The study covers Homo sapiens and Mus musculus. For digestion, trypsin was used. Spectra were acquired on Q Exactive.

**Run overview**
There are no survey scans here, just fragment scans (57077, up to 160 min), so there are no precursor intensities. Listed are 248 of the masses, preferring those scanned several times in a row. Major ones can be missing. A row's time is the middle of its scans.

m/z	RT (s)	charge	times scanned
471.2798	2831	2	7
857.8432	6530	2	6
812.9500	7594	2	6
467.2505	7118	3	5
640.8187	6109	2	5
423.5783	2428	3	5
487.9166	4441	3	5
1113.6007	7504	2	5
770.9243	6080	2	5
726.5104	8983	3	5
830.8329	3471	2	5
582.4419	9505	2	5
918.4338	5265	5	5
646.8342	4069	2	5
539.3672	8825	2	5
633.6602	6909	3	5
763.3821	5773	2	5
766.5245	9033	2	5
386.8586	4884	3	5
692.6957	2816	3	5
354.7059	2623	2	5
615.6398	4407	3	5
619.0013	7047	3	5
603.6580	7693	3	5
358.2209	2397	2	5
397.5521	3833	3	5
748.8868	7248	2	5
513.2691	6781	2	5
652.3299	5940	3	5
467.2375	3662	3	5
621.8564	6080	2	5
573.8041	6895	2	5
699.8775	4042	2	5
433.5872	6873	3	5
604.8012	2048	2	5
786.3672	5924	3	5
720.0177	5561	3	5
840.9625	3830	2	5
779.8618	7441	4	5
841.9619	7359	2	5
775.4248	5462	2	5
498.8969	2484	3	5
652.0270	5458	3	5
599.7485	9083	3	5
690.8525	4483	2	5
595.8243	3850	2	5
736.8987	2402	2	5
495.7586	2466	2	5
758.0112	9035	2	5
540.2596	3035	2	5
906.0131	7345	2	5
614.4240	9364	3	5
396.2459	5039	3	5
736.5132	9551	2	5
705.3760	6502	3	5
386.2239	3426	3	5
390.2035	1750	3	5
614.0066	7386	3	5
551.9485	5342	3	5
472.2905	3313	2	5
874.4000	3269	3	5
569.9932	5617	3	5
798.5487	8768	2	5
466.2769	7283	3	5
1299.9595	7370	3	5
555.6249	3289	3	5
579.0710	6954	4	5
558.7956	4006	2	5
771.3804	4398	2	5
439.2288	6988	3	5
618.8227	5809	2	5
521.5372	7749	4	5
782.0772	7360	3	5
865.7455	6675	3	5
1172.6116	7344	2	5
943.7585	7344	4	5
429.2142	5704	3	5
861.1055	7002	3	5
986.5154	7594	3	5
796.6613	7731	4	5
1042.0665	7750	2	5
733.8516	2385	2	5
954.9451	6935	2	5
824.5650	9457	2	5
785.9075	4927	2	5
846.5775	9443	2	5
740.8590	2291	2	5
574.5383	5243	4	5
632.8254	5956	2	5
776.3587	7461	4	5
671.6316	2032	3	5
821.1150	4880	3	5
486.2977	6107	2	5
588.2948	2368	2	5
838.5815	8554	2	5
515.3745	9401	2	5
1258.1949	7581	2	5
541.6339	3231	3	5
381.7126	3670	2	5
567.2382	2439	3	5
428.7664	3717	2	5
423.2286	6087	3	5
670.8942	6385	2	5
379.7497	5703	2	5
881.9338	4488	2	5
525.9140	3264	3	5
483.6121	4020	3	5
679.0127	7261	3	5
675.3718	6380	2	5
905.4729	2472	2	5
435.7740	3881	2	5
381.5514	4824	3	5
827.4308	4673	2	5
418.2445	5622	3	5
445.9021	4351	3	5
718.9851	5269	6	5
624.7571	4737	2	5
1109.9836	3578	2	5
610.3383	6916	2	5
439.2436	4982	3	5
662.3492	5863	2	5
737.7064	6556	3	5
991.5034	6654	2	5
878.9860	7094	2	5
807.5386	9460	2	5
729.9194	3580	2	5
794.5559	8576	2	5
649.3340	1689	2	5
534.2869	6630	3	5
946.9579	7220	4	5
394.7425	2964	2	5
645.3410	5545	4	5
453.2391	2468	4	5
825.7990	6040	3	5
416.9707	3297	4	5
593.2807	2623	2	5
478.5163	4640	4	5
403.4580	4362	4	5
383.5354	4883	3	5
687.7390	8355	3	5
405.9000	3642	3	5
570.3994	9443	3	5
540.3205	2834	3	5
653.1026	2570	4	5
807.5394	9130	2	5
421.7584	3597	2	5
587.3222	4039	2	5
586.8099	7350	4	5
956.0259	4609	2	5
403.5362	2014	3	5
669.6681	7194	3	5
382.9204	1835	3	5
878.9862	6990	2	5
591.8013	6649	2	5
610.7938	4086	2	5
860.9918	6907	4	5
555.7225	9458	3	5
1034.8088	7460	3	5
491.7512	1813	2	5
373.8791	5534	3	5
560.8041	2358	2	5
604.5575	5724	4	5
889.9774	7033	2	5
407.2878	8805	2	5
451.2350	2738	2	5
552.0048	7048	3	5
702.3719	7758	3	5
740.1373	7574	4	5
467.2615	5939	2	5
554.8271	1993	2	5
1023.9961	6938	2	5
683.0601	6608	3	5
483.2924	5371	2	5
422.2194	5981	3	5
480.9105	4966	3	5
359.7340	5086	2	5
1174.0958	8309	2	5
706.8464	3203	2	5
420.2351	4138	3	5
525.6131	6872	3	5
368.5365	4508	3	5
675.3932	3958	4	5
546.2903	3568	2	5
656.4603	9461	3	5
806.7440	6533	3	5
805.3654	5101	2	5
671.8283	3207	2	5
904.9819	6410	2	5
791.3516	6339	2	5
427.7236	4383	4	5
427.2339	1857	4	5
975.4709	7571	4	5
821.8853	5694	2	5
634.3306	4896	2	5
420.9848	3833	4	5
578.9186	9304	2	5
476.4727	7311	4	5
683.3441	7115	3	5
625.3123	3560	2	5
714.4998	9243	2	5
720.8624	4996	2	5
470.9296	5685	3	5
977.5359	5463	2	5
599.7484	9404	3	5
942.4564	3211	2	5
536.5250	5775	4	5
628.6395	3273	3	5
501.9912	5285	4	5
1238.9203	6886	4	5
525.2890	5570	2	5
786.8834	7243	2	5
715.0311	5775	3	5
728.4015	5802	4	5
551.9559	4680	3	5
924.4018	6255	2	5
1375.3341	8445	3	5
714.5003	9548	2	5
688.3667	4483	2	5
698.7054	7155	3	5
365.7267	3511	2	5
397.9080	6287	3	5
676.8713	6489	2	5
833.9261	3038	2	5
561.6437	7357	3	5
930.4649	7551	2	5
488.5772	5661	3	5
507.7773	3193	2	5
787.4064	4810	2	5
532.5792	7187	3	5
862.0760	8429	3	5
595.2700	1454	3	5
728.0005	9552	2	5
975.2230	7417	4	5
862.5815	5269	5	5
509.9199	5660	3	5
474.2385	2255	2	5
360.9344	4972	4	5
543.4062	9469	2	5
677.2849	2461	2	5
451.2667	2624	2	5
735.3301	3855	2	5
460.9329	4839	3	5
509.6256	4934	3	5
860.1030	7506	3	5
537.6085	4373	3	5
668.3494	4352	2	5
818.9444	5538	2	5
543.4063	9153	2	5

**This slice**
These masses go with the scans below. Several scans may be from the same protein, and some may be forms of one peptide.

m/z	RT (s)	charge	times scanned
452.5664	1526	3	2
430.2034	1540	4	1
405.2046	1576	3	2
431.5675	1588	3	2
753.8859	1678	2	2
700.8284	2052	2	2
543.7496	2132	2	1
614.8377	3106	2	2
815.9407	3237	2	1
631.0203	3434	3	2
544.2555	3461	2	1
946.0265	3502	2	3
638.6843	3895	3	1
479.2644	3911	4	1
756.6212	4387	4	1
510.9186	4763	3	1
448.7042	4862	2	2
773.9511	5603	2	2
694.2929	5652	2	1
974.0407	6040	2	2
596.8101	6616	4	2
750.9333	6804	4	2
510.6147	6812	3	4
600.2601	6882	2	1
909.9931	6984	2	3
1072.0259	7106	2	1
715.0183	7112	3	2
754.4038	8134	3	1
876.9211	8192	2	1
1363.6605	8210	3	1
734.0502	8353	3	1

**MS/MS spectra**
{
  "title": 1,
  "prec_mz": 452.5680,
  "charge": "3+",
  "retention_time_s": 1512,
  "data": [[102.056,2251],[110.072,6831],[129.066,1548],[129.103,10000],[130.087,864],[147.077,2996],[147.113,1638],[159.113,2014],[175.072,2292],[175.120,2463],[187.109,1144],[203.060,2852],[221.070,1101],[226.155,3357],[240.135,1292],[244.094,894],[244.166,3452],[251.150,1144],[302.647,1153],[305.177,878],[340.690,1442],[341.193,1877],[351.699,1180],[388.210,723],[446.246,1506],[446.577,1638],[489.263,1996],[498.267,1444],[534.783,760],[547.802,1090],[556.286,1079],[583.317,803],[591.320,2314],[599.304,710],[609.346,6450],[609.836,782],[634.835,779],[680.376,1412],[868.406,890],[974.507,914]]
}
Assigned peaks: 102.056: Imm-E, 110.072: Imm-H, 147.077: a2, 175.072: b2, 175.120: y1, 244.094: b3-H2O, 305.177: y5^2, 489.263: y8-H2O^2, 498.267: y8^2, 547.802: y9^2, 591.320: y10^2, 609.346: y5, 634.835: y11^2
Proposed peptides:
* SSSVEEKPLSHR, probability 99%

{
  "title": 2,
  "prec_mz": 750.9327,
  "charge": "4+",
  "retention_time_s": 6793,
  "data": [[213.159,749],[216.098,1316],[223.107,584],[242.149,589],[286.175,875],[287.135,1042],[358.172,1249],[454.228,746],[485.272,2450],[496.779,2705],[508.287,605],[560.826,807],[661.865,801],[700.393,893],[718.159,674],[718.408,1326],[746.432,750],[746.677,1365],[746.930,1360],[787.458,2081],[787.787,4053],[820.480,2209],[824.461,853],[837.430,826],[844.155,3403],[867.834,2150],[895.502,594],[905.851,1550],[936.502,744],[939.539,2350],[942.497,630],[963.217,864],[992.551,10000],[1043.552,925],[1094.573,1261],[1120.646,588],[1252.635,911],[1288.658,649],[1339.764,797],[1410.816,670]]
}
Assigned peaks: 213.159: int. VL, 216.098: int. TN, 242.149: int. QI, 286.175: b3, 287.135: int. ATN, 358.172: int. ATNA, 454.228: b5-NH3, 485.272: y5, 496.779: y11^2, 508.287: int. PAGGPK, 560.826: y12^2, 661.865: y14^2, 718.408: y15^2, 746.432: p-H2O^4, 746.677: p-NH3^4, 746.930: p-NH3^4 iso1, 787.458: y23^3, 787.787: y23^3 iso1, 820.480: y24^3, 824.461: y9, 844.155: y25^3, 867.834: y26^3, 895.502: y10, 905.851: y27^3, 939.539: y28^3, 963.217: y29^3, 992.551: y11, 1120.646: y12
Proposed peptides:
* LATNAAVTVLRVDQIIMAKPAGGPKPPSGK, probability 90%

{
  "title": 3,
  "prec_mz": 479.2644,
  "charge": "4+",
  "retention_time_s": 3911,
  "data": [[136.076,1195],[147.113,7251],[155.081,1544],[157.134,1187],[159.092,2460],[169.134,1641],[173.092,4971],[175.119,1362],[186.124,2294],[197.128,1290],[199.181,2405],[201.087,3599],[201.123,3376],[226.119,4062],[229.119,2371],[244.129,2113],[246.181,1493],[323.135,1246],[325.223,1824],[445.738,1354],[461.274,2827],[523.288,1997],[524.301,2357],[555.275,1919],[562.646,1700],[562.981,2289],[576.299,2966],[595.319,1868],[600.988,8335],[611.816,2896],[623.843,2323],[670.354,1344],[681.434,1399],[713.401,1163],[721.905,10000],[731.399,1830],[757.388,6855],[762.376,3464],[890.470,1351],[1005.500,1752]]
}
Assigned peaks: 147.113: y1, 159.092: Imm-W, 169.134: int. PV-CO, 197.128: int. PV, 201.123: a2, 229.119: b2, 244.129: int. DK, 246.181: y2, 325.223: int. KPV, 445.738: y8^2, 461.274: y5, 524.301: y14^3, 562.646: y15^3, 562.981: y15^3 iso1, 576.299: y6, 600.988: y16^3, 623.843: y11^2, 681.434: int. PVKIDK, 721.905: y13^2, 762.376: y7, 890.470: y8, 1005.500: y9
Proposed peptides:
* IDDKPVKIDKWDGSAVK, probability 99%

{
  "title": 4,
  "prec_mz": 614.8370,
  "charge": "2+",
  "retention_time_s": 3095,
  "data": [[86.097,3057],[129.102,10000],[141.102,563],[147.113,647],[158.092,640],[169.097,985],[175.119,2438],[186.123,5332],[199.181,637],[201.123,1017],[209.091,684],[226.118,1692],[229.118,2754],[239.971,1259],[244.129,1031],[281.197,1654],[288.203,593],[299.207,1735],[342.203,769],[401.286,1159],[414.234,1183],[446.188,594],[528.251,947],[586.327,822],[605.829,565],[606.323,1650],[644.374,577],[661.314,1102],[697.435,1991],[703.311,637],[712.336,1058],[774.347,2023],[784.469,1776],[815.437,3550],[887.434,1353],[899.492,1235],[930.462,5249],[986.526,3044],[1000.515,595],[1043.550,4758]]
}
Assigned peaks: 86.097: Imm-L/I, 158.092: y1-NH3, 169.097: b2-NH3, 175.119: y1, 186.123: b2, 281.197: b3-H2O, 288.203: y2, 299.207: b3, 401.286: y3, 414.234: b4, 586.327: y10^2, 605.829: p-H2O^2, 606.323: p-NH3^2, 644.374: y5, 815.437: y7, 930.462: y8, 1043.550: y9
Proposed peptides:
* GKLDGNQDLIR, probability 99%
Likely interfering peptide: VEIIANDQGNR [z=2] - 229.118: b2, 342.203: b3, 703.311: y6, 774.347: y7, 887.434: y8, 1000.515: y9

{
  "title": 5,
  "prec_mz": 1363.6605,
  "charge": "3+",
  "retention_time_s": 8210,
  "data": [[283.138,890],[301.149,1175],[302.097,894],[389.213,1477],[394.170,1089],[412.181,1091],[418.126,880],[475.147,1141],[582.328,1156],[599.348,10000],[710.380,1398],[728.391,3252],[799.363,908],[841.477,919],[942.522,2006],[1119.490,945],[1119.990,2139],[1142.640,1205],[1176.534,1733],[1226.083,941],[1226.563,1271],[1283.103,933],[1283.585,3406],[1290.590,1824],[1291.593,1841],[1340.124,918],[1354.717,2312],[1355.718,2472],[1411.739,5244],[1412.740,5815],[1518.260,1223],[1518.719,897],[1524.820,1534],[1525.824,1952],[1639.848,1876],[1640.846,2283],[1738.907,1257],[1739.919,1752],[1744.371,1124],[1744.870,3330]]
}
Assigned peaks: 301.149: int. DGK, 302.097: int. EDG, 389.213: y3, 418.126: b3, 475.147: b4, 582.328: y5-NH3, 599.348: y5, 710.380: y6-H2O, 728.391: y6, 799.363: b7, 841.477: y7, 942.522: y8, 1119.490: b20^2, 1119.990: b20^2 iso1, 1142.640: y10, 1290.590: b11, 1291.593: b11 iso1, 1354.717: y12, 1355.718: y12 iso1, 1411.739: y13, 1412.740: y13 iso1, 1524.820: y14, 1525.824: y14 iso1, 1639.848: y15, 1640.846: y15 iso1, 1738.907: y16, 1739.919: y16 iso1
Proposed peptides:
* [Acetyl]-MEDGKPVWAPHPTDGFQMGNIVDIGPDSLTIEPLNQK, probability 90%

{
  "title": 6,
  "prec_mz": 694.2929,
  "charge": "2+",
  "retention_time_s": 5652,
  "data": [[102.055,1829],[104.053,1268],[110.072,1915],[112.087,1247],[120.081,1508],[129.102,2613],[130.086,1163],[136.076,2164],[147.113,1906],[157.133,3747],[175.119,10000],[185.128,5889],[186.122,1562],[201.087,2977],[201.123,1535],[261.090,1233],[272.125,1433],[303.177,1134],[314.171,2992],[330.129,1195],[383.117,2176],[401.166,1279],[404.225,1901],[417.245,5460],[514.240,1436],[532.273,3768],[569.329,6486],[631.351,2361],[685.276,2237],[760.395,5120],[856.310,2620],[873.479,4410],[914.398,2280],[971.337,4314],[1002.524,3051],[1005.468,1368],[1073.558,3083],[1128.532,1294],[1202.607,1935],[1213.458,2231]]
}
Assigned peaks: nothing assigned
Proposed peptides: no confident match

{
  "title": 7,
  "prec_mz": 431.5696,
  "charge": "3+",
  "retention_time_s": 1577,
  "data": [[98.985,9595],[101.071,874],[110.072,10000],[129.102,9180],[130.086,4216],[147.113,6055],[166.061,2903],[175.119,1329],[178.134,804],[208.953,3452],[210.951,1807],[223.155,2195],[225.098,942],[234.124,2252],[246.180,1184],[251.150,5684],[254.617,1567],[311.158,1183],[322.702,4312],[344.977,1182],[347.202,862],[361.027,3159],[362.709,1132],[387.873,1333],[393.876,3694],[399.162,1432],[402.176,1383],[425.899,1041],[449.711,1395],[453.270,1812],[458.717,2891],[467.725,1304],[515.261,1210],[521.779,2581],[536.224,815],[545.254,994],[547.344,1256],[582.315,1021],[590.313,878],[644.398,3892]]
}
Assigned peaks: 110.072: Imm-H, 129.102: y1-H2O, 130.086: y1-NH3, 147.113: y1, 223.155: a2, 225.098: int. HS, 246.180: y2, 251.150: b2, 322.702: y6^2, 393.876: y11^3, 399.162: int. HSSS, 425.899: p-NH3^3, 458.717: b9-H2O^2, 467.725: b9^2, 515.261: b10-H2O^2, 521.779: y10^2, 547.344: y5, 590.313: y11^2, 644.398: y6
Proposed peptides:
* LHSSSHPTSIVK, probability 99%

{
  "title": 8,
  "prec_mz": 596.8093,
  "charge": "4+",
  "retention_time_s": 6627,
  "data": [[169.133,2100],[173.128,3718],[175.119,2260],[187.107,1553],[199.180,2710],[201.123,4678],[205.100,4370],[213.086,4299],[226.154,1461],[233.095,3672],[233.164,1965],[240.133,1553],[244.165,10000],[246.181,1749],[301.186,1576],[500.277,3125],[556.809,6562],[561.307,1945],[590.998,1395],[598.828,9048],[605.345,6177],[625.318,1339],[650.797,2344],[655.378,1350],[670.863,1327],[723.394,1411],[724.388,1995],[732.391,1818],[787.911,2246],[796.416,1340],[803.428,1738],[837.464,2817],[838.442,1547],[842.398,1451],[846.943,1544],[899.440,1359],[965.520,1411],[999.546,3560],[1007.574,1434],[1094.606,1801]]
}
Assigned peaks: 246.181: y2, 561.307: b5, 723.394: y12-H2O^2, 732.391: y12^2, 787.911: y13-NH3^2, 796.416: y13^2, 846.943: y14^2, 965.520: y8
Proposed peptides:
* IKSTMMTQEQIQKEYDALVK, probability 90%

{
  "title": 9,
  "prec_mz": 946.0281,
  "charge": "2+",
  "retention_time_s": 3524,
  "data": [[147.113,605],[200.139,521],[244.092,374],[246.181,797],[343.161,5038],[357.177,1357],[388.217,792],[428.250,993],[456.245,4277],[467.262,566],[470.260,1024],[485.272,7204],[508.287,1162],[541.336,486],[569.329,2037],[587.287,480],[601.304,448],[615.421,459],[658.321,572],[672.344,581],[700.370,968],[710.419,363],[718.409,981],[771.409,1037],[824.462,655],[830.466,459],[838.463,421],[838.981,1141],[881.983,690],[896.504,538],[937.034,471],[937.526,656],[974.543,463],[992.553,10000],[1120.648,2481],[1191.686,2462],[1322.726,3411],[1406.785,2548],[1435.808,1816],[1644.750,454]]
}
Against scan 2, the neutral mass is about 1109.66 Da lighter. Recurring here: that scan's y5, y9, y11, y12 and y15^2.
Assigned peaks: 147.113: y1, 200.139: int. AK, 244.092: int. DQ, 343.161: b3, 357.177: int. DQI, 388.217: y4, 428.250: a4, 456.245: b4, 467.262: y5-H2O, 470.260: int. DQII, 485.272: y5, 508.287: int. PAGGPK, 541.336: a5, 569.329: b5, 700.370: b6, 710.419: y7, 718.409: y15^2, 771.409: b7, 824.462: y9, 830.466: y17-NH3^2, 838.981: y17^2, 974.543: y11-H2O, 992.553: y11, 1120.648: y12, 1191.686: y13, 1322.726: y14, 1406.785: b14, 1435.808: y15
Proposed peptides:
* VDQIIMAKPAGGPKPPSGK, probability 99%

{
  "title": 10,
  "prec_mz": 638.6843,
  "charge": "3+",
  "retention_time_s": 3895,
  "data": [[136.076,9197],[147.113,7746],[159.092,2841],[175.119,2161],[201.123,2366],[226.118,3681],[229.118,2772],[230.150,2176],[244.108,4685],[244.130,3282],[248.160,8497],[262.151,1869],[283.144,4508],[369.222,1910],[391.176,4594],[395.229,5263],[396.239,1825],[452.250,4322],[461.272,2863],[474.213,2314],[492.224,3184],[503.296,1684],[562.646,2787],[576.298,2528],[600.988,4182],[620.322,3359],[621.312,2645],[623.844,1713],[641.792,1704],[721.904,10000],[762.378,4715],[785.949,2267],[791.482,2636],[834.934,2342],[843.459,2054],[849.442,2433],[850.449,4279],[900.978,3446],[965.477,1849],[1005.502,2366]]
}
The same neutral mass as scan 3, in a different charge state and at about the same time. Shared peaks include that scan's y5, y6, y7, y9, y11^2, y13^2, y15^3 and y16^3.
Assigned peaks: 147.113: y1, 159.092: Imm-W, 201.123: a2, 229.118: b2, 461.272: y5, 562.646: y15^3, 576.298: y6, 600.988: y16^3, 623.844: y11^2, 721.904: y13^2, 762.378: y7, 785.949: y14^2, 834.934: b15^2, 843.459: y15^2, 900.978: y16^2, 1005.502: y9
Proposed peptides:
* IDDKPVKIDKWDGSAVK, probability 99%

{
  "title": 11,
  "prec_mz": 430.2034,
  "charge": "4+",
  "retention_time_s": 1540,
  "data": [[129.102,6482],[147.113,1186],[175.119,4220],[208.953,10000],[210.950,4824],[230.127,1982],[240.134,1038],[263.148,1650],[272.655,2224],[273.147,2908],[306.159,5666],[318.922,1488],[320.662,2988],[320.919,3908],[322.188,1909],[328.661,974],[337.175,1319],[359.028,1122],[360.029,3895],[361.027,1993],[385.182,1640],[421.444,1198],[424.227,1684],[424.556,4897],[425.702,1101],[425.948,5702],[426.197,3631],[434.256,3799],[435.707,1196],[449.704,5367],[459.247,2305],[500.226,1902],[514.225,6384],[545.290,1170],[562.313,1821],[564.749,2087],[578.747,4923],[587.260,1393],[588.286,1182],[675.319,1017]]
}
Assigned peaks: 175.119: y1, 263.148: b4^2, 273.147: y4-NH3^2, 306.159: y2, 320.662: b5^2, 337.175: y5-H2O^2, 385.182: b6^2, 425.702: p-H2O^4, 425.948: p-NH3^4, 426.197: p-NH3^4 iso1, 434.256: y3, 449.704: b7^2, 514.225: b8^2, 545.290: y4-NH3, 562.313: y4, 578.747: b9^2
Proposed peptides:
* RPRDDEEEEQKMR, probability 99%

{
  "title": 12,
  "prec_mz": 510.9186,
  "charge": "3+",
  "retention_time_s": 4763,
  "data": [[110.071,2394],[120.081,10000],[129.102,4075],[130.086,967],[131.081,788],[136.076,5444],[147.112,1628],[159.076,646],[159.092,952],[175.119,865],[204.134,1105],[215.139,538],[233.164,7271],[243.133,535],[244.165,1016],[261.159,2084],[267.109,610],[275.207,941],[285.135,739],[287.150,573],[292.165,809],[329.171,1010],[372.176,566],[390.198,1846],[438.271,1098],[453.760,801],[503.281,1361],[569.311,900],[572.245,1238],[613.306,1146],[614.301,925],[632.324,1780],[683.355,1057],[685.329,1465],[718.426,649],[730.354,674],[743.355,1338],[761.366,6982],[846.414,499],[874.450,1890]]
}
Assigned peaks: 110.071: Imm-H, 120.081: Imm-F, 129.102: y1-H2O, 130.086: y1-NH3, 131.081: a2, 136.076: Imm-Y, 147.112: y1, 159.076: b2, 215.139: int. EL-CO, 243.133: int. EL, 267.109: int. HE, 275.207: y2, 285.135: int. FH, 292.165: int. YK, 438.271: y3, 569.311: y4, 572.245: b5, 613.306: y9^2, 683.355: y5, 685.329: b6, 730.354: y11^2, 846.414: y6
Proposed peptides:
* ASFHELYNMYKK, probability 99%
Likely interfering peptide: FLEELGEGK [z=2] - 204.134: y2, 261.159: b2, 390.198: y4, 503.281: y5, 632.324: b5, 761.366: y7, 874.450: y8

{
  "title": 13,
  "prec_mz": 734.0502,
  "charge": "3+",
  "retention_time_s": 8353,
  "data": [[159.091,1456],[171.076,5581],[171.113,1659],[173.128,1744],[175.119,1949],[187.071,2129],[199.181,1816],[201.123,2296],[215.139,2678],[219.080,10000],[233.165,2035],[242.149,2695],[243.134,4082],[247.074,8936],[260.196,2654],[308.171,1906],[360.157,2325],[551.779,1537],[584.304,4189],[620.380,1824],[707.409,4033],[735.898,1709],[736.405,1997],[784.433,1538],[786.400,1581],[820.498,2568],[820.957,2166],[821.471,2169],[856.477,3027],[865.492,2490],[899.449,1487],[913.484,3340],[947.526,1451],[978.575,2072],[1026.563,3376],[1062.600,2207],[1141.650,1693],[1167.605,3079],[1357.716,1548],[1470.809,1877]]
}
Assigned peaks: 159.091: Imm-W, 219.080: a2, 242.149: int. AGI, 247.074: b2, 260.196: y2, 360.157: b3, 735.898: y12^2, 736.405: y12^2 iso1, 820.957: y14^2, 856.477: y15^2, 865.492: y7, 978.575: y8, 1141.650: y9, 1357.716: y11, 1470.809: y12
Proposed peptides:
* DMLEAGILDTYLGKYWAIK, probability 99%
Likely interfering peptide: FLSHSLVELLNQISPTFKK [z=3] - 620.380: y5, 707.409: y6, 784.433: b7, 1026.563: b9

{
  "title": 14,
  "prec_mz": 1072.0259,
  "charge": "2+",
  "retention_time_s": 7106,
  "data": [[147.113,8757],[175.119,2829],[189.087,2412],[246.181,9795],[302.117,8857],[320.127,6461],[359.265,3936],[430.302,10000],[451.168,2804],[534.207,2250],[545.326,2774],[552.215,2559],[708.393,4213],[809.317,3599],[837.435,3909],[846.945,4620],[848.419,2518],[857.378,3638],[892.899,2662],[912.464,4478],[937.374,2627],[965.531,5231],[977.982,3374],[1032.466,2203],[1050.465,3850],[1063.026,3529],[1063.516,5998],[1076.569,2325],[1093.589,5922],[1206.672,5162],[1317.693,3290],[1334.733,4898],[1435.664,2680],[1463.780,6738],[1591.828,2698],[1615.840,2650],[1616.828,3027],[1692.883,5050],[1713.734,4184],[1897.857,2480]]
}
Against scan 8, this peptide measures about 241.17 Da lighter. The peaks in common include scan 8's y2, y8 and y14^2.
Assigned peaks: 147.113: y1, 189.087: b2, 246.181: y2, 302.117: b3-H2O, 320.127: b3, 359.265: y3, 430.302: y4, 451.168: b4, 534.207: b5-H2O, 545.326: y5, 552.215: b5, 708.393: y6, 809.317: b7, 837.435: y7, 846.945: y14^2, 857.378: b14^2, 892.899: b15^2, 912.464: y15^2, 937.374: b8, 965.531: y8, 977.982: y16^2, 1050.465: b9, 1063.026: p-H2O^2, 1063.516: p-NH3^2, 1076.569: y9-NH3, 1093.589: y9, 1206.672: y10, 1317.693: y11-NH3, 1334.733: y11, 1435.664: b12, 1463.780: y12, 1591.828: y13, 1692.883: y14, 1713.734: b14, 1897.857: b16
Proposed peptides:
* STMMTQEQIQKEYDALVK, probability 99%

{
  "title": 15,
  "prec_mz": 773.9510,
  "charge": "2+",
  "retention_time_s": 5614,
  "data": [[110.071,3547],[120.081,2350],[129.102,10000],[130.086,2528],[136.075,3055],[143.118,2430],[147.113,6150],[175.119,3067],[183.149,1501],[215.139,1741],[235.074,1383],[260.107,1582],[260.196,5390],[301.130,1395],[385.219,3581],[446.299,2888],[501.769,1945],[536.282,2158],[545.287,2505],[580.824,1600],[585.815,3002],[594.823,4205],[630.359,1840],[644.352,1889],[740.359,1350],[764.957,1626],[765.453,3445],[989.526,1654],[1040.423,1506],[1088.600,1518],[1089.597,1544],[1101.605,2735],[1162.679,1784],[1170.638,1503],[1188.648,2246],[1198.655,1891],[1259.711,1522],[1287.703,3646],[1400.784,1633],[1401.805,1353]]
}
Assigned peaks: 120.081: Imm-F, 129.102: y1-H2O, 130.086: y1-NH3, 147.113: y1, 260.196: y2, 385.219: b3, 446.299: y4, 501.769: b8^2, 585.815: b10-H2O^2, 594.823: b10^2, 630.359: y11-H2O^2, 644.352: b11^2, 1101.605: b9, 1162.679: y10, 1170.638: b10-H2O, 1188.648: b10, 1259.711: y11-H2O, 1287.703: b11, 1400.784: b12
Proposed peptides:
* RLDKFNEVVSVLK, probability 99%

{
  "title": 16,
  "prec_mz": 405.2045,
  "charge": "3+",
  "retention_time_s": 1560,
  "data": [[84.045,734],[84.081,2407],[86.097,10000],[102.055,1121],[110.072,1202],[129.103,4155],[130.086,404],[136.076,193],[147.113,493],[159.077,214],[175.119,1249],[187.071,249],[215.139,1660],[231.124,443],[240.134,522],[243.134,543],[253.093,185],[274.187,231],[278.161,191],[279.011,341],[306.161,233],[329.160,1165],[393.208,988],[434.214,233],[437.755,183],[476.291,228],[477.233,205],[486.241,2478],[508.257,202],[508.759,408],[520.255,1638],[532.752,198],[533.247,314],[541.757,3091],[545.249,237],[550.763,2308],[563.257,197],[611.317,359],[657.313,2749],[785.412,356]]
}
Assigned peaks: 84.045: Imm-E-H2O, 84.081: Imm-K-NH3, 86.097: Imm-L/I, 102.055: Imm-E, 110.072: Imm-H, 159.077: int. EG-CO, 175.119: y1, 187.071: int. EG, 215.139: a2, 243.134: b2, 253.093: int. HD, 274.187: y2, 329.160: y5^2, 393.208: y6^2, 477.233: y8-H2O^2, 486.241: y8^2, 520.255: y4, 541.757: y9-H2O^2, 550.763: y9^2, 657.313: y5, 785.412: y6
Proposed peptides:
* IEGEKHDMVR, probability 99%

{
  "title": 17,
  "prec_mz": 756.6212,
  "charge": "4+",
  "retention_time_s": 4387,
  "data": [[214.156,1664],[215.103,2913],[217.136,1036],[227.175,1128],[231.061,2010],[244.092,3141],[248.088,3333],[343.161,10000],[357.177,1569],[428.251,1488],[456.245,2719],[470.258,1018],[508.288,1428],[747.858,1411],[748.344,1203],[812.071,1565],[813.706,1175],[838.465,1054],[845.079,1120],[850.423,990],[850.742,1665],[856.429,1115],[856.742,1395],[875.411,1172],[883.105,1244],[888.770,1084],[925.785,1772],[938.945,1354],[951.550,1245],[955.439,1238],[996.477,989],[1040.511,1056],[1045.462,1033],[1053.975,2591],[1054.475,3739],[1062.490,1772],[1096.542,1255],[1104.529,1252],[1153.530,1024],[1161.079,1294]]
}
Assigned peaks: 215.103: b2, 227.175: int. II, 231.061: y2-NH3, 244.092: int. DQ, 248.088: y2, 343.161: b3, 357.177: int. DQI, 428.251: a4, 456.245: b4, 470.258: int. DQII, 508.288: int. PAGGPK, 883.105: b25^3, 1053.975: y20-NH3^2, 1054.475: y20-NH3^2 iso1, 1062.490: y20^2, 1153.530: y22-NH3^2
Proposed peptides:
* VDQIIMAKPAGGPKPPSGKKDWDDDQND selected as M+1, probability 60%

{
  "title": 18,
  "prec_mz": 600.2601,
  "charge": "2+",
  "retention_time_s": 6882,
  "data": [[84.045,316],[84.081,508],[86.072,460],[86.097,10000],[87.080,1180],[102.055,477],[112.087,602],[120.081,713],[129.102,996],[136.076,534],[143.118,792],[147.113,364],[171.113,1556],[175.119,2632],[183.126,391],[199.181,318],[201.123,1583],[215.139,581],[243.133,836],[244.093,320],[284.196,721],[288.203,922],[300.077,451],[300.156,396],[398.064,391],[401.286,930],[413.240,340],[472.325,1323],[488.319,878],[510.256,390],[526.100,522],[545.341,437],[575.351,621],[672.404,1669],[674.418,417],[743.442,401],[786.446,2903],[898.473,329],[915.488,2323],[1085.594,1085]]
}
Assigned peaks: 84.045: Imm-E-H2O, 86.097: Imm-L/I, 102.055: Imm-E, 112.087: Imm-R-NH3, 175.119: y1, 201.123: a2, 288.203: y2, 401.286: y3, 488.319: y4, 526.100: b4, 575.351: y5, 674.418: y6
Proposed peptides:
* DIDEVSSLLR + an iron(III) ion in place of three protons (+52.911 Da) (site open), probability 90%

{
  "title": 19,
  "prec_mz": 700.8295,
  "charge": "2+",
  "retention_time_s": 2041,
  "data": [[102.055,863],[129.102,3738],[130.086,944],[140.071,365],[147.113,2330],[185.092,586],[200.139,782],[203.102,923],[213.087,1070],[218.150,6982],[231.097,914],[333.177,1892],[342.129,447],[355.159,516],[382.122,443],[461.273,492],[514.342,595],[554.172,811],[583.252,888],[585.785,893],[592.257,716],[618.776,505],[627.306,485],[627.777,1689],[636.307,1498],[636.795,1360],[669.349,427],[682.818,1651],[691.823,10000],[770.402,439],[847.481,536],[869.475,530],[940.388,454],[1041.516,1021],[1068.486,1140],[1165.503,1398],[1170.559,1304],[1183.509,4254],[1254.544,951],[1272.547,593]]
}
Assigned peaks: 102.055: a1, 129.102: y1-H2O, 130.086: y1-NH3, 147.113: y1, 200.139: y2-H2O, 203.102: a2, 213.087: b2-H2O, 218.150: y2, 231.097: b2, 333.177: y3, 342.129: b3-H2O, 461.273: y4, 554.172: b5, 583.252: b11-H2O^2, 585.785: y11^2, 592.257: b11^2, 618.776: b12-H2O^2, 627.306: y12-H2O^2, 627.777: b12^2, 636.307: y12^2, 691.823: p-H2O^2, 847.481: y8, 940.388: b9, 1041.516: y10, 1068.486: b10, 1165.503: b11-H2O, 1170.559: y11, 1183.509: b11, 1254.544: b12
Proposed peptides:
* ETEGDVTSVKDAK with a sodium ion in place of a proton (+21.982 Da); the site is not settled, probability 90%

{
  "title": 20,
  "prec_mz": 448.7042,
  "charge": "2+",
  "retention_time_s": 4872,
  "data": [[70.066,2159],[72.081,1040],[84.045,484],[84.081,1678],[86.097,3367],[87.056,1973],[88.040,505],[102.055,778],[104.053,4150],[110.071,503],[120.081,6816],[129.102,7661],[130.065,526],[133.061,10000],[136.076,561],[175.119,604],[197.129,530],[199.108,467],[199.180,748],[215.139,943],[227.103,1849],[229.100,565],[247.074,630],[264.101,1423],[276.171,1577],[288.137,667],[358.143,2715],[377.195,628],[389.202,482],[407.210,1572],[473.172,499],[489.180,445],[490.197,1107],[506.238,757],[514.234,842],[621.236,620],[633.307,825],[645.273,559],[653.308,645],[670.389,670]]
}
Assigned peaks: 84.081: Imm-K-NH3, 88.040: a1, 104.053: Imm-M, 175.119: y1, 247.074: b2, 358.143: b3-NH3, 389.202: y3-H2O, 407.210: y3, 473.172: b4-NH3, 490.197: b4, 633.307: y5-NH3
Proposed peptides:
* DMKDTMR, probability 80%

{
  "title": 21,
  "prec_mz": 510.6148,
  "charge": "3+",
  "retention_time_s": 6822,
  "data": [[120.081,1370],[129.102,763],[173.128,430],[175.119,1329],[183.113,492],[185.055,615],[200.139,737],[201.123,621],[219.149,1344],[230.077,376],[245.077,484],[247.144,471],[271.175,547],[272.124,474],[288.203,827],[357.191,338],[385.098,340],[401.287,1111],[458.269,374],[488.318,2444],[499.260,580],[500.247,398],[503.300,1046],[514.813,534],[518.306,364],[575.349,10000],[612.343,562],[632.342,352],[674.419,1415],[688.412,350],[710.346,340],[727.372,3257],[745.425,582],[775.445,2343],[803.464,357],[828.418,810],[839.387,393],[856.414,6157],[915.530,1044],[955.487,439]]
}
Compared with scan 18, the neutral mass is about 330.32 Da heavier. Recurring here: that scan's y1, y2, y3, y4, y5 and y6. Moved by the same mass: that scan's b4 to 856.414 (b7 here).
Assigned peaks: 173.128: int. SL-CO, 175.119: y1, 183.113: int. SL-H2O, 200.139: a2, 201.123: int. SL, 245.077: int. DE, 271.175: y2-NH3, 288.203: y2, 401.287: y3, 488.318: y4, 499.260: b4, 500.247: int. RDID, 575.349: y5, 612.343: b5, 674.419: y6, 710.346: b6-NH3, 727.372: b6, 803.464: y7, 828.418: a7, 839.387: b7-NH3, 856.414: b7, 955.487: b8
Proposed peptides:
* NLRDIDEVSSLLR, probability 99%

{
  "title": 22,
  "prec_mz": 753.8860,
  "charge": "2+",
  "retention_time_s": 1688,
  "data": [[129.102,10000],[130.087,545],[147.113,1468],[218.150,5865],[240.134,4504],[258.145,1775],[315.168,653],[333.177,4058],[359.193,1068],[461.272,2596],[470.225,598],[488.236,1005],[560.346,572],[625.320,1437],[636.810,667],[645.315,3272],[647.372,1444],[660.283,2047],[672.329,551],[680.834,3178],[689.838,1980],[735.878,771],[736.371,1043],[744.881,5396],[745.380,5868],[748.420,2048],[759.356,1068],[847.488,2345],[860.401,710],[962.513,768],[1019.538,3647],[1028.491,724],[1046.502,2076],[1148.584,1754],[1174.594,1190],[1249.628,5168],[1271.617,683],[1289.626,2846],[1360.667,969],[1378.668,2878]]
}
Against scan 19, this peptide measures about 106.11 Da heavier. Shared peaks include scan 19's y1, y2, y3, y4 and y8. Shifted by that mass, divided by the ion's charge: that scan's b5 to 660.283 (b6 here), b9 to 1046.502 (b10 here), b10 to 1174.594 (b11 here), b11 to 1289.626 (b12 here), b11^2 to 645.315 (b12^2 here).
Assigned peaks: 129.102: y1-H2O, 130.087: y1-NH3, 147.113: y1, 218.150: y2, 240.134: b2-H2O, 258.145: b2, 315.168: y3-H2O, 333.177: y3, 359.193: b3, 461.272: y4, 470.225: b4-H2O, 488.236: b4, 560.346: y5, 625.320: y12^2, 645.315: b12^2, 647.372: y6, 660.283: b6, 680.834: b13^2, 689.838: y13^2, 744.881: p-H2O^2, 745.380: p-NH3^2, 748.420: y7, 759.356: b7, 847.488: y8, 860.401: b8, 962.513: y9, 1019.538: y10, 1028.491: b10-H2O, 1046.502: b10, 1148.584: y11, 1174.594: b11, 1249.628: y12, 1271.617: b12-H2O, 1289.626: b12, 1360.667: b13, 1378.668: y13
Proposed peptides:
* KETEGDVTSVKDAK, probability 99%

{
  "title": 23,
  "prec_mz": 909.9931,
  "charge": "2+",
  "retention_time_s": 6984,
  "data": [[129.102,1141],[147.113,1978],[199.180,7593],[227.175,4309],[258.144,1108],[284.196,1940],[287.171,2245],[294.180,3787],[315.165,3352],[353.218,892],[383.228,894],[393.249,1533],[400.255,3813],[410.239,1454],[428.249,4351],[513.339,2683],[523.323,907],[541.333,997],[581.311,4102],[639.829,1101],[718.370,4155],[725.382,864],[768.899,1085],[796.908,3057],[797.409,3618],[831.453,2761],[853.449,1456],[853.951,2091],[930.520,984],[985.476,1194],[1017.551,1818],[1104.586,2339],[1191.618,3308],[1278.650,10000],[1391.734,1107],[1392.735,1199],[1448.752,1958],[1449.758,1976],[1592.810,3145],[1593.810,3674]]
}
Assigned peaks: 129.102: y1-H2O, 147.113: y1, 199.180: a2, 227.175: b2, 258.144: int. LGS, 284.196: b3, 294.180: y2, 315.165: int. LGSG, 353.218: b4-H2O, 393.249: y3, 400.255: a5, 410.239: b5-H2O, 428.249: b5, 513.339: a6, 523.323: b6-H2O, 541.333: b6, 581.311: y5, 639.829: y12^2, 718.370: y6, 796.908: y16^2, 797.409: y16^2 iso1, 831.453: y7, 853.449: y17^2, 853.951: y17^2 iso1, 930.520: y8, 1017.551: y9, 1104.586: y10, 1191.618: y11, 1278.650: y12, 1391.734: y13, 1392.735: y13 iso1, 1448.752: y14, 1449.758: y14 iso1, 1592.810: y16, 1593.810: y16 iso1
Proposed peptides:
* ILGSGISSSSVLHGMVFK, probability 99%

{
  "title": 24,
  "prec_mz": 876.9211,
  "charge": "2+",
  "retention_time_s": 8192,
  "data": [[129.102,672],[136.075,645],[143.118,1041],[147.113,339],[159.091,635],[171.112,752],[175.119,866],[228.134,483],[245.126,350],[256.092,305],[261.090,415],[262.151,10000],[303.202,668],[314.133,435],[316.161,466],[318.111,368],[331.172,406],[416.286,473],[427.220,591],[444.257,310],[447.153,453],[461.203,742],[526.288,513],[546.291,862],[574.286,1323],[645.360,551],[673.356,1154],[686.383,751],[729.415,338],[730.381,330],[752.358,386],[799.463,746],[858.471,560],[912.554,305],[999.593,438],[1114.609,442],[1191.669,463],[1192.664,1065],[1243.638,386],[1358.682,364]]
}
Assigned peaks: nothing assigned
Proposed peptides: not identified

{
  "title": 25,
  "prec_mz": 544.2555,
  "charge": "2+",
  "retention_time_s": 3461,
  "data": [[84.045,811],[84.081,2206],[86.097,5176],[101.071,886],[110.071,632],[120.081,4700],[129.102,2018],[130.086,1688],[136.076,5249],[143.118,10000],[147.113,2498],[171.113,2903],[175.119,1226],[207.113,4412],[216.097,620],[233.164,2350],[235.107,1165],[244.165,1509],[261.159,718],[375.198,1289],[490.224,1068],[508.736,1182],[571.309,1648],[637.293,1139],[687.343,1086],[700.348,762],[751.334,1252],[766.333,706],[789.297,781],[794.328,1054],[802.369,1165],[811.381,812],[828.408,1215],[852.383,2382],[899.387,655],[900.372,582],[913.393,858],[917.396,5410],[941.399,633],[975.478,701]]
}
Assigned peaks: nothing assigned
Proposed peptides: unassigned

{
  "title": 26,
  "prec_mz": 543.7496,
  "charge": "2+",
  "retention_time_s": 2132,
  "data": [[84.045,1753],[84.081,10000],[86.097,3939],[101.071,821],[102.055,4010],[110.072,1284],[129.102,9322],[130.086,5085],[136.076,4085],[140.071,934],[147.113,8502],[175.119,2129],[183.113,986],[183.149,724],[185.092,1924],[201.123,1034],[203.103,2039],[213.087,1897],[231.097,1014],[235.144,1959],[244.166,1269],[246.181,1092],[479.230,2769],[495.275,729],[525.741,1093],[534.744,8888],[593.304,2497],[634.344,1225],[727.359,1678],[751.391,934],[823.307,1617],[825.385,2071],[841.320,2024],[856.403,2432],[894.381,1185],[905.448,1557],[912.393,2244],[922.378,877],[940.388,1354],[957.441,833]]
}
Assigned peaks: 84.045: Imm-E-H2O, 84.081: Imm-K-NH3, 102.055: a1, 129.102: y1-H2O, 130.086: y1-NH3, 147.113: y1, 183.113: int. VT-H2O, 201.123: int. VT, 203.103: a2, 213.087: b2-H2O, 231.097: b2, 246.181: y2, 479.230: y9^2, 534.744: p-H2O^2, 823.307: b8-H2O, 841.320: b8, 856.403: y8, 912.393: a9, 922.378: b9-H2O, 940.388: b9
Proposed peptides:
* ETEGDVTSVK and a sodium ion in place of a proton (+21.982 Da), position not fixed by the fragments, probability 40%

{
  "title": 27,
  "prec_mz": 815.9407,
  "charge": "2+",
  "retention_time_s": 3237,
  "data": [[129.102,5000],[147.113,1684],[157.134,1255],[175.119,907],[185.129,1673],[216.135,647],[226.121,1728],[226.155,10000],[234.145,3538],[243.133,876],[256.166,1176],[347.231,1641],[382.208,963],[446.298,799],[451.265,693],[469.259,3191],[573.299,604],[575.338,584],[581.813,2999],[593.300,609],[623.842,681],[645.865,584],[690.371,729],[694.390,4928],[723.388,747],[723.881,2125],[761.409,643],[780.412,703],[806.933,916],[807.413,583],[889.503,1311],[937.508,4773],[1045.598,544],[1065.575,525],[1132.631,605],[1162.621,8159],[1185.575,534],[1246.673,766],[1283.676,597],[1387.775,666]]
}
Assigned peaks: 129.102: y1-H2O, 147.113: y1, 157.134: a2, 185.129: b2, 216.135: y2-H2O, 234.145: y2, 256.166: b3, 347.231: y3, 446.298: y4, 575.338: y5, 593.300: b12^2, 623.842: y12^2, 690.371: y6, 723.881: y14^2, 761.409: y7, 780.412: y15^2, 806.933: p-H2O^2, 807.413: p-NH3^2, 889.503: y8, 1045.598: y10, 1132.631: y11, 1185.575: b12, 1246.673: y12
Proposed peptides:
* ALAENSGVKAN[Deamidated]EVISK, probability 98%

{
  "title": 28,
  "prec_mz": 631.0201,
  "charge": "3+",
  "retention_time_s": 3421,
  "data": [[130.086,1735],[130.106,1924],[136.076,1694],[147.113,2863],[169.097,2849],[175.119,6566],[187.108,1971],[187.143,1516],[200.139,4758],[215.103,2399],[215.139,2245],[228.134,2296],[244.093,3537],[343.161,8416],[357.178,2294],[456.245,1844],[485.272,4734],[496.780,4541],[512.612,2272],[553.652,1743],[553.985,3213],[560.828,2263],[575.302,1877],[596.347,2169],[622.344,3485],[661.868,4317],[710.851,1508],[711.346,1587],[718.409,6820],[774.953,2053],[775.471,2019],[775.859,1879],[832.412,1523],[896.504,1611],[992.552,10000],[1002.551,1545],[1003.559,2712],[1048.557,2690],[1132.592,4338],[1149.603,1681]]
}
Same neutral mass as scan 9, at another charge, but 2 min earlier. Shared peaks include that scan's b3, b4, y1, y5, y11 and y15^2.
Assigned peaks: 130.086: y1-NH3, 147.113: y1, 169.097: int. PA, 187.108: a2, 200.139: int. AK, 215.103: b2, 244.093: int. DQ, 343.161: b3, 357.178: int. DQI, 456.245: b4, 485.272: y5, 496.780: y11^2, 560.828: y12^2, 596.347: y13^2, 661.868: y14^2, 718.409: y15^2, 774.953: y16^2, 992.552: y11
Proposed peptides:
* VDQIIMAKPAGGPKPPSGK, probability 99%

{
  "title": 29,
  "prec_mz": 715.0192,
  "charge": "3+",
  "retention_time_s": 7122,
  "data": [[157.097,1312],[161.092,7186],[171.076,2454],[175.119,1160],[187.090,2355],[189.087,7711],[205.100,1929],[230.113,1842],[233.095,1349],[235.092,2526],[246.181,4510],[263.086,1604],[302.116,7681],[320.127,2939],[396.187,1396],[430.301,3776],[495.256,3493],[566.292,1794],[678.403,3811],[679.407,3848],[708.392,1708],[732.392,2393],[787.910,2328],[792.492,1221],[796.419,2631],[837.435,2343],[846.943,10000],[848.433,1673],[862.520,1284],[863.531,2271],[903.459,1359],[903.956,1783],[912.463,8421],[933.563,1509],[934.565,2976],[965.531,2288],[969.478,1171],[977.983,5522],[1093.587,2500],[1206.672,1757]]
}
Same neutral mass as scan 14, at another charge and at about the same time. The peaks in common include scan 14's y6, y7, y8, y9, y10, y14^2, y15^2 and y16^2.
Assigned peaks: 161.092: a2, 171.076: b2-H2O, 189.087: b2, 205.100: int. TM-CO, 230.113: int. TQ, 233.095: int. TM, 235.092: int. MM-CO, 246.181: y2, 263.086: int. MM, 302.116: b3-H2O, 320.127: b3, 430.301: y4, 708.392: y6, 732.392: y12^2, 787.910: y13-NH3^2, 796.419: y13^2, 837.435: y7, 846.943: y14^2, 903.459: y15-H2O^2, 903.956: y15-NH3^2, 912.463: y15^2, 965.531: y8, 969.478: y16-NH3^2, 977.983: y16^2, 1093.587: y9, 1206.672: y10
Proposed peptides:
* STMMTQEQIQKEYDALVK, probability 99%

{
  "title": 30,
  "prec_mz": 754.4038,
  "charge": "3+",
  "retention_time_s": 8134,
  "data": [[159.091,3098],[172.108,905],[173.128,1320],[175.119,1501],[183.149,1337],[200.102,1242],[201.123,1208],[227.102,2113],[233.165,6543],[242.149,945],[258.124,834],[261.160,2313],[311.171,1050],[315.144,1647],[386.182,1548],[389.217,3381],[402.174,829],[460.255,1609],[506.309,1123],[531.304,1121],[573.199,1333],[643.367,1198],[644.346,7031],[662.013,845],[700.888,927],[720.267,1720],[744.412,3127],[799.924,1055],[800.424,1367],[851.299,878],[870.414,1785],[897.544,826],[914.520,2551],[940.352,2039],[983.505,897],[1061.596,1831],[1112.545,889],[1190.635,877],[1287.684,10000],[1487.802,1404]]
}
Assigned peaks: 159.091: Imm-W, 172.108: int. QA-CO, 173.128: int. SL-CO, 175.119: y1, 200.102: int. QA, 201.123: int. SL, 227.102: int. PE, 233.165: a2, 242.149: int. IQ, 258.124: int. AW, 261.160: b2, 315.144: int. WQ, 386.182: int. QAW, 389.217: b3, 402.174: int. WQS, 460.255: b4, 506.309: y4, 531.304: y9^2, 643.367: y5, 644.346: y11^2, 700.888: y12^2, 744.412: y6, 799.924: y14-NH3^2, 800.424: y14-NH3^2 iso1, 914.520: y8, 1061.596: y9, 1190.635: y10, 1287.684: y11, 1487.802: y13
Proposed peptides:
* FIQAWQSLPEFGITHFIAR, probability 99%

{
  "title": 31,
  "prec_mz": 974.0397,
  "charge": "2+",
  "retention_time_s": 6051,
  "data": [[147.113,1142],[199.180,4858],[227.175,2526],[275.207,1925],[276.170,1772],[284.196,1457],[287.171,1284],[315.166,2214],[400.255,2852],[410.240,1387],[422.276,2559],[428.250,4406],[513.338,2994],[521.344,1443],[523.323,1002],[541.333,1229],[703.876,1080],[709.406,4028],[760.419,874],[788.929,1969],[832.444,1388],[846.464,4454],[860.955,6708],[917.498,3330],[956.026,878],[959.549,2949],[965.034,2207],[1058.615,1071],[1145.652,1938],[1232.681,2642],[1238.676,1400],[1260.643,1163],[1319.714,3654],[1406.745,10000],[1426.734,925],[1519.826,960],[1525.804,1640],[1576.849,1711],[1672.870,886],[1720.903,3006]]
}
Relative to scan 23, this peptide measures about 128.09 Da heavier. Shared peaks include that scan's b2, b3, b5, b6 and y1. Moved by the same mass: that scan's y2 to 422.276 (y3 here), y3 to 521.344 (y4 here), y5 to 709.406 (y6 here), y6 to 846.464 (y7 here), y7 to 959.549 (y8 here).
Assigned peaks: 147.113: y1, 199.180: a2, 227.175: b2, 275.207: y2, 276.170: int. FK, 284.196: b3, 315.166: int. LGSG, 400.255: a5, 410.240: b5-H2O, 422.276: y3, 428.250: b5, 513.338: a6, 521.344: y4, 523.323: b6-H2O, 541.333: b6, 703.876: y13^2, 709.406: y6, 760.419: y14^2, 788.929: y15^2, 832.444: y16^2, 846.464: y7, 860.955: y17^2, 917.498: y18^2, 959.549: y8, 965.034: p-H2O^2, 1058.615: y9, 1145.652: y10, 1232.681: y11, 1238.676: b13, 1319.714: y12, 1406.745: y13, 1426.734: b15, 1519.826: y14, 1525.804: b16, 1576.849: y15, 1672.870: b17, 1720.903: y17
Proposed peptides:
* ILGSGISSSSVLHGMVFKK, probability 99%

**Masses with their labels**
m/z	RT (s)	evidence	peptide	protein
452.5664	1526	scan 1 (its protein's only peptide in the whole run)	SSSVEEKPLSHR	PPP2R3A (rests on one peptide)
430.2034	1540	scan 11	RPRDDEEEEQKMR	CTNNBL1
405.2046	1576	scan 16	IEGEKHDMVR	CTNNBL1
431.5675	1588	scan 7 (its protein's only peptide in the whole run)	LHSSSHPTSIVK	USP33 (rests on one peptide)
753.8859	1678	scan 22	KETEGDVTSVKDAK	CCT8
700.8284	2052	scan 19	ETEGDVTSVKDAK, carrying a sodium ion in place of a proton (+21.982 Da) at an undetermined site	CCT8
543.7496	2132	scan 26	ETEGDVTSVK + a sodium ion in place of a proton (+21.982 Da) (site open) (only a guess)	CCT8, if the peptide is right
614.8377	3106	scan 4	GKLDGNQDLIR	IDH2
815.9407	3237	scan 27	ALAENSGVKAN[Deamidated]EVISK	CCT8
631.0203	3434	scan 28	VDQIIMAKPAGGPKPPSGK	CCT8
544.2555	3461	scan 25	unlabelled	-
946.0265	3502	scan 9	VDQIIMAKPAGGPKPPSGK	CCT8
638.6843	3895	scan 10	IDDKPVKIDKWDGSAVK	SPCS2
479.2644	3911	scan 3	IDDKPVKIDKWDGSAVK	SPCS2
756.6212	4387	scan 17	VDQIIMAKPAGGPKPPSGKKDWDDDQND selected as M+1 (uncertain)	CCT8, if the peptide is right
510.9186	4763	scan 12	ASFHELYNMYKK	MYO6
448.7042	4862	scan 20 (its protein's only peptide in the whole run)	DMKDTMR (uncertain)	Or7g34, if the peptide is right (rests on one peptide)
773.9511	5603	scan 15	RLDKFNEVVSVLK	MYO6
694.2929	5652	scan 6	unlabelled	-
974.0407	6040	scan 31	ILGSGISSSSVLHGMVFKK	CCT8
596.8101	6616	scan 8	IKSTMMTQEQIQKEYDALVK	MYO6
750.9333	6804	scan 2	LATNAAVTVLRVDQIIMAKPAGGPKPPSGK	CCT8
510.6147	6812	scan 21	NLRDIDEVSSLLR	CCT8
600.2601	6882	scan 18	DIDEVSSLLR and an iron(III) ion in place of three protons (+52.911 Da), position not fixed by the fragments	CCT8
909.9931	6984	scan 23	ILGSGISSSSVLHGMVFK	CCT8
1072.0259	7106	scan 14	STMMTQEQIQKEYDALVK	MYO6
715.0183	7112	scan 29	STMMTQEQIQKEYDALVK	MYO6
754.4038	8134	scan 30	FIQAWQSLPEFGITHFIAR	FERMT2
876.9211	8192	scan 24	unlabelled	-
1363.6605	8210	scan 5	[Acetyl]-MEDGKPVWAPHPTDGFQMGNIVDIGPDSLTIEPLNQK	MYO6
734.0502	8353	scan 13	DMLEAGILDTYLGKYWAIK	CCT8

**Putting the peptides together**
- Scans 2, 9, 13, 18, 19, 21, 22, 23, 27, 28 and 31: 10 peptides of T-complex protein 1 subunit theta (CCT8, P50990). These scans cover residues 153-165, 207-238, 451-466 and 491-539 of its 548 residues. Scans 17 and 26 may belong here too.
- Scans 5, 8, 12, 14, 15 and 29: 5 peptides of Unconventional myosin-VI (MYO6, Q9UM54). These scans cover residues 1-37, 709-720, 849-861 and 885-904 of its 1294 residues.
- Scans 11 and 16: 2 peptides of Beta-catenin-like protein 1 (CTNNBL1, Q8WYA6). These scans cover residues 17-29 and 459-468 of its 563 residues.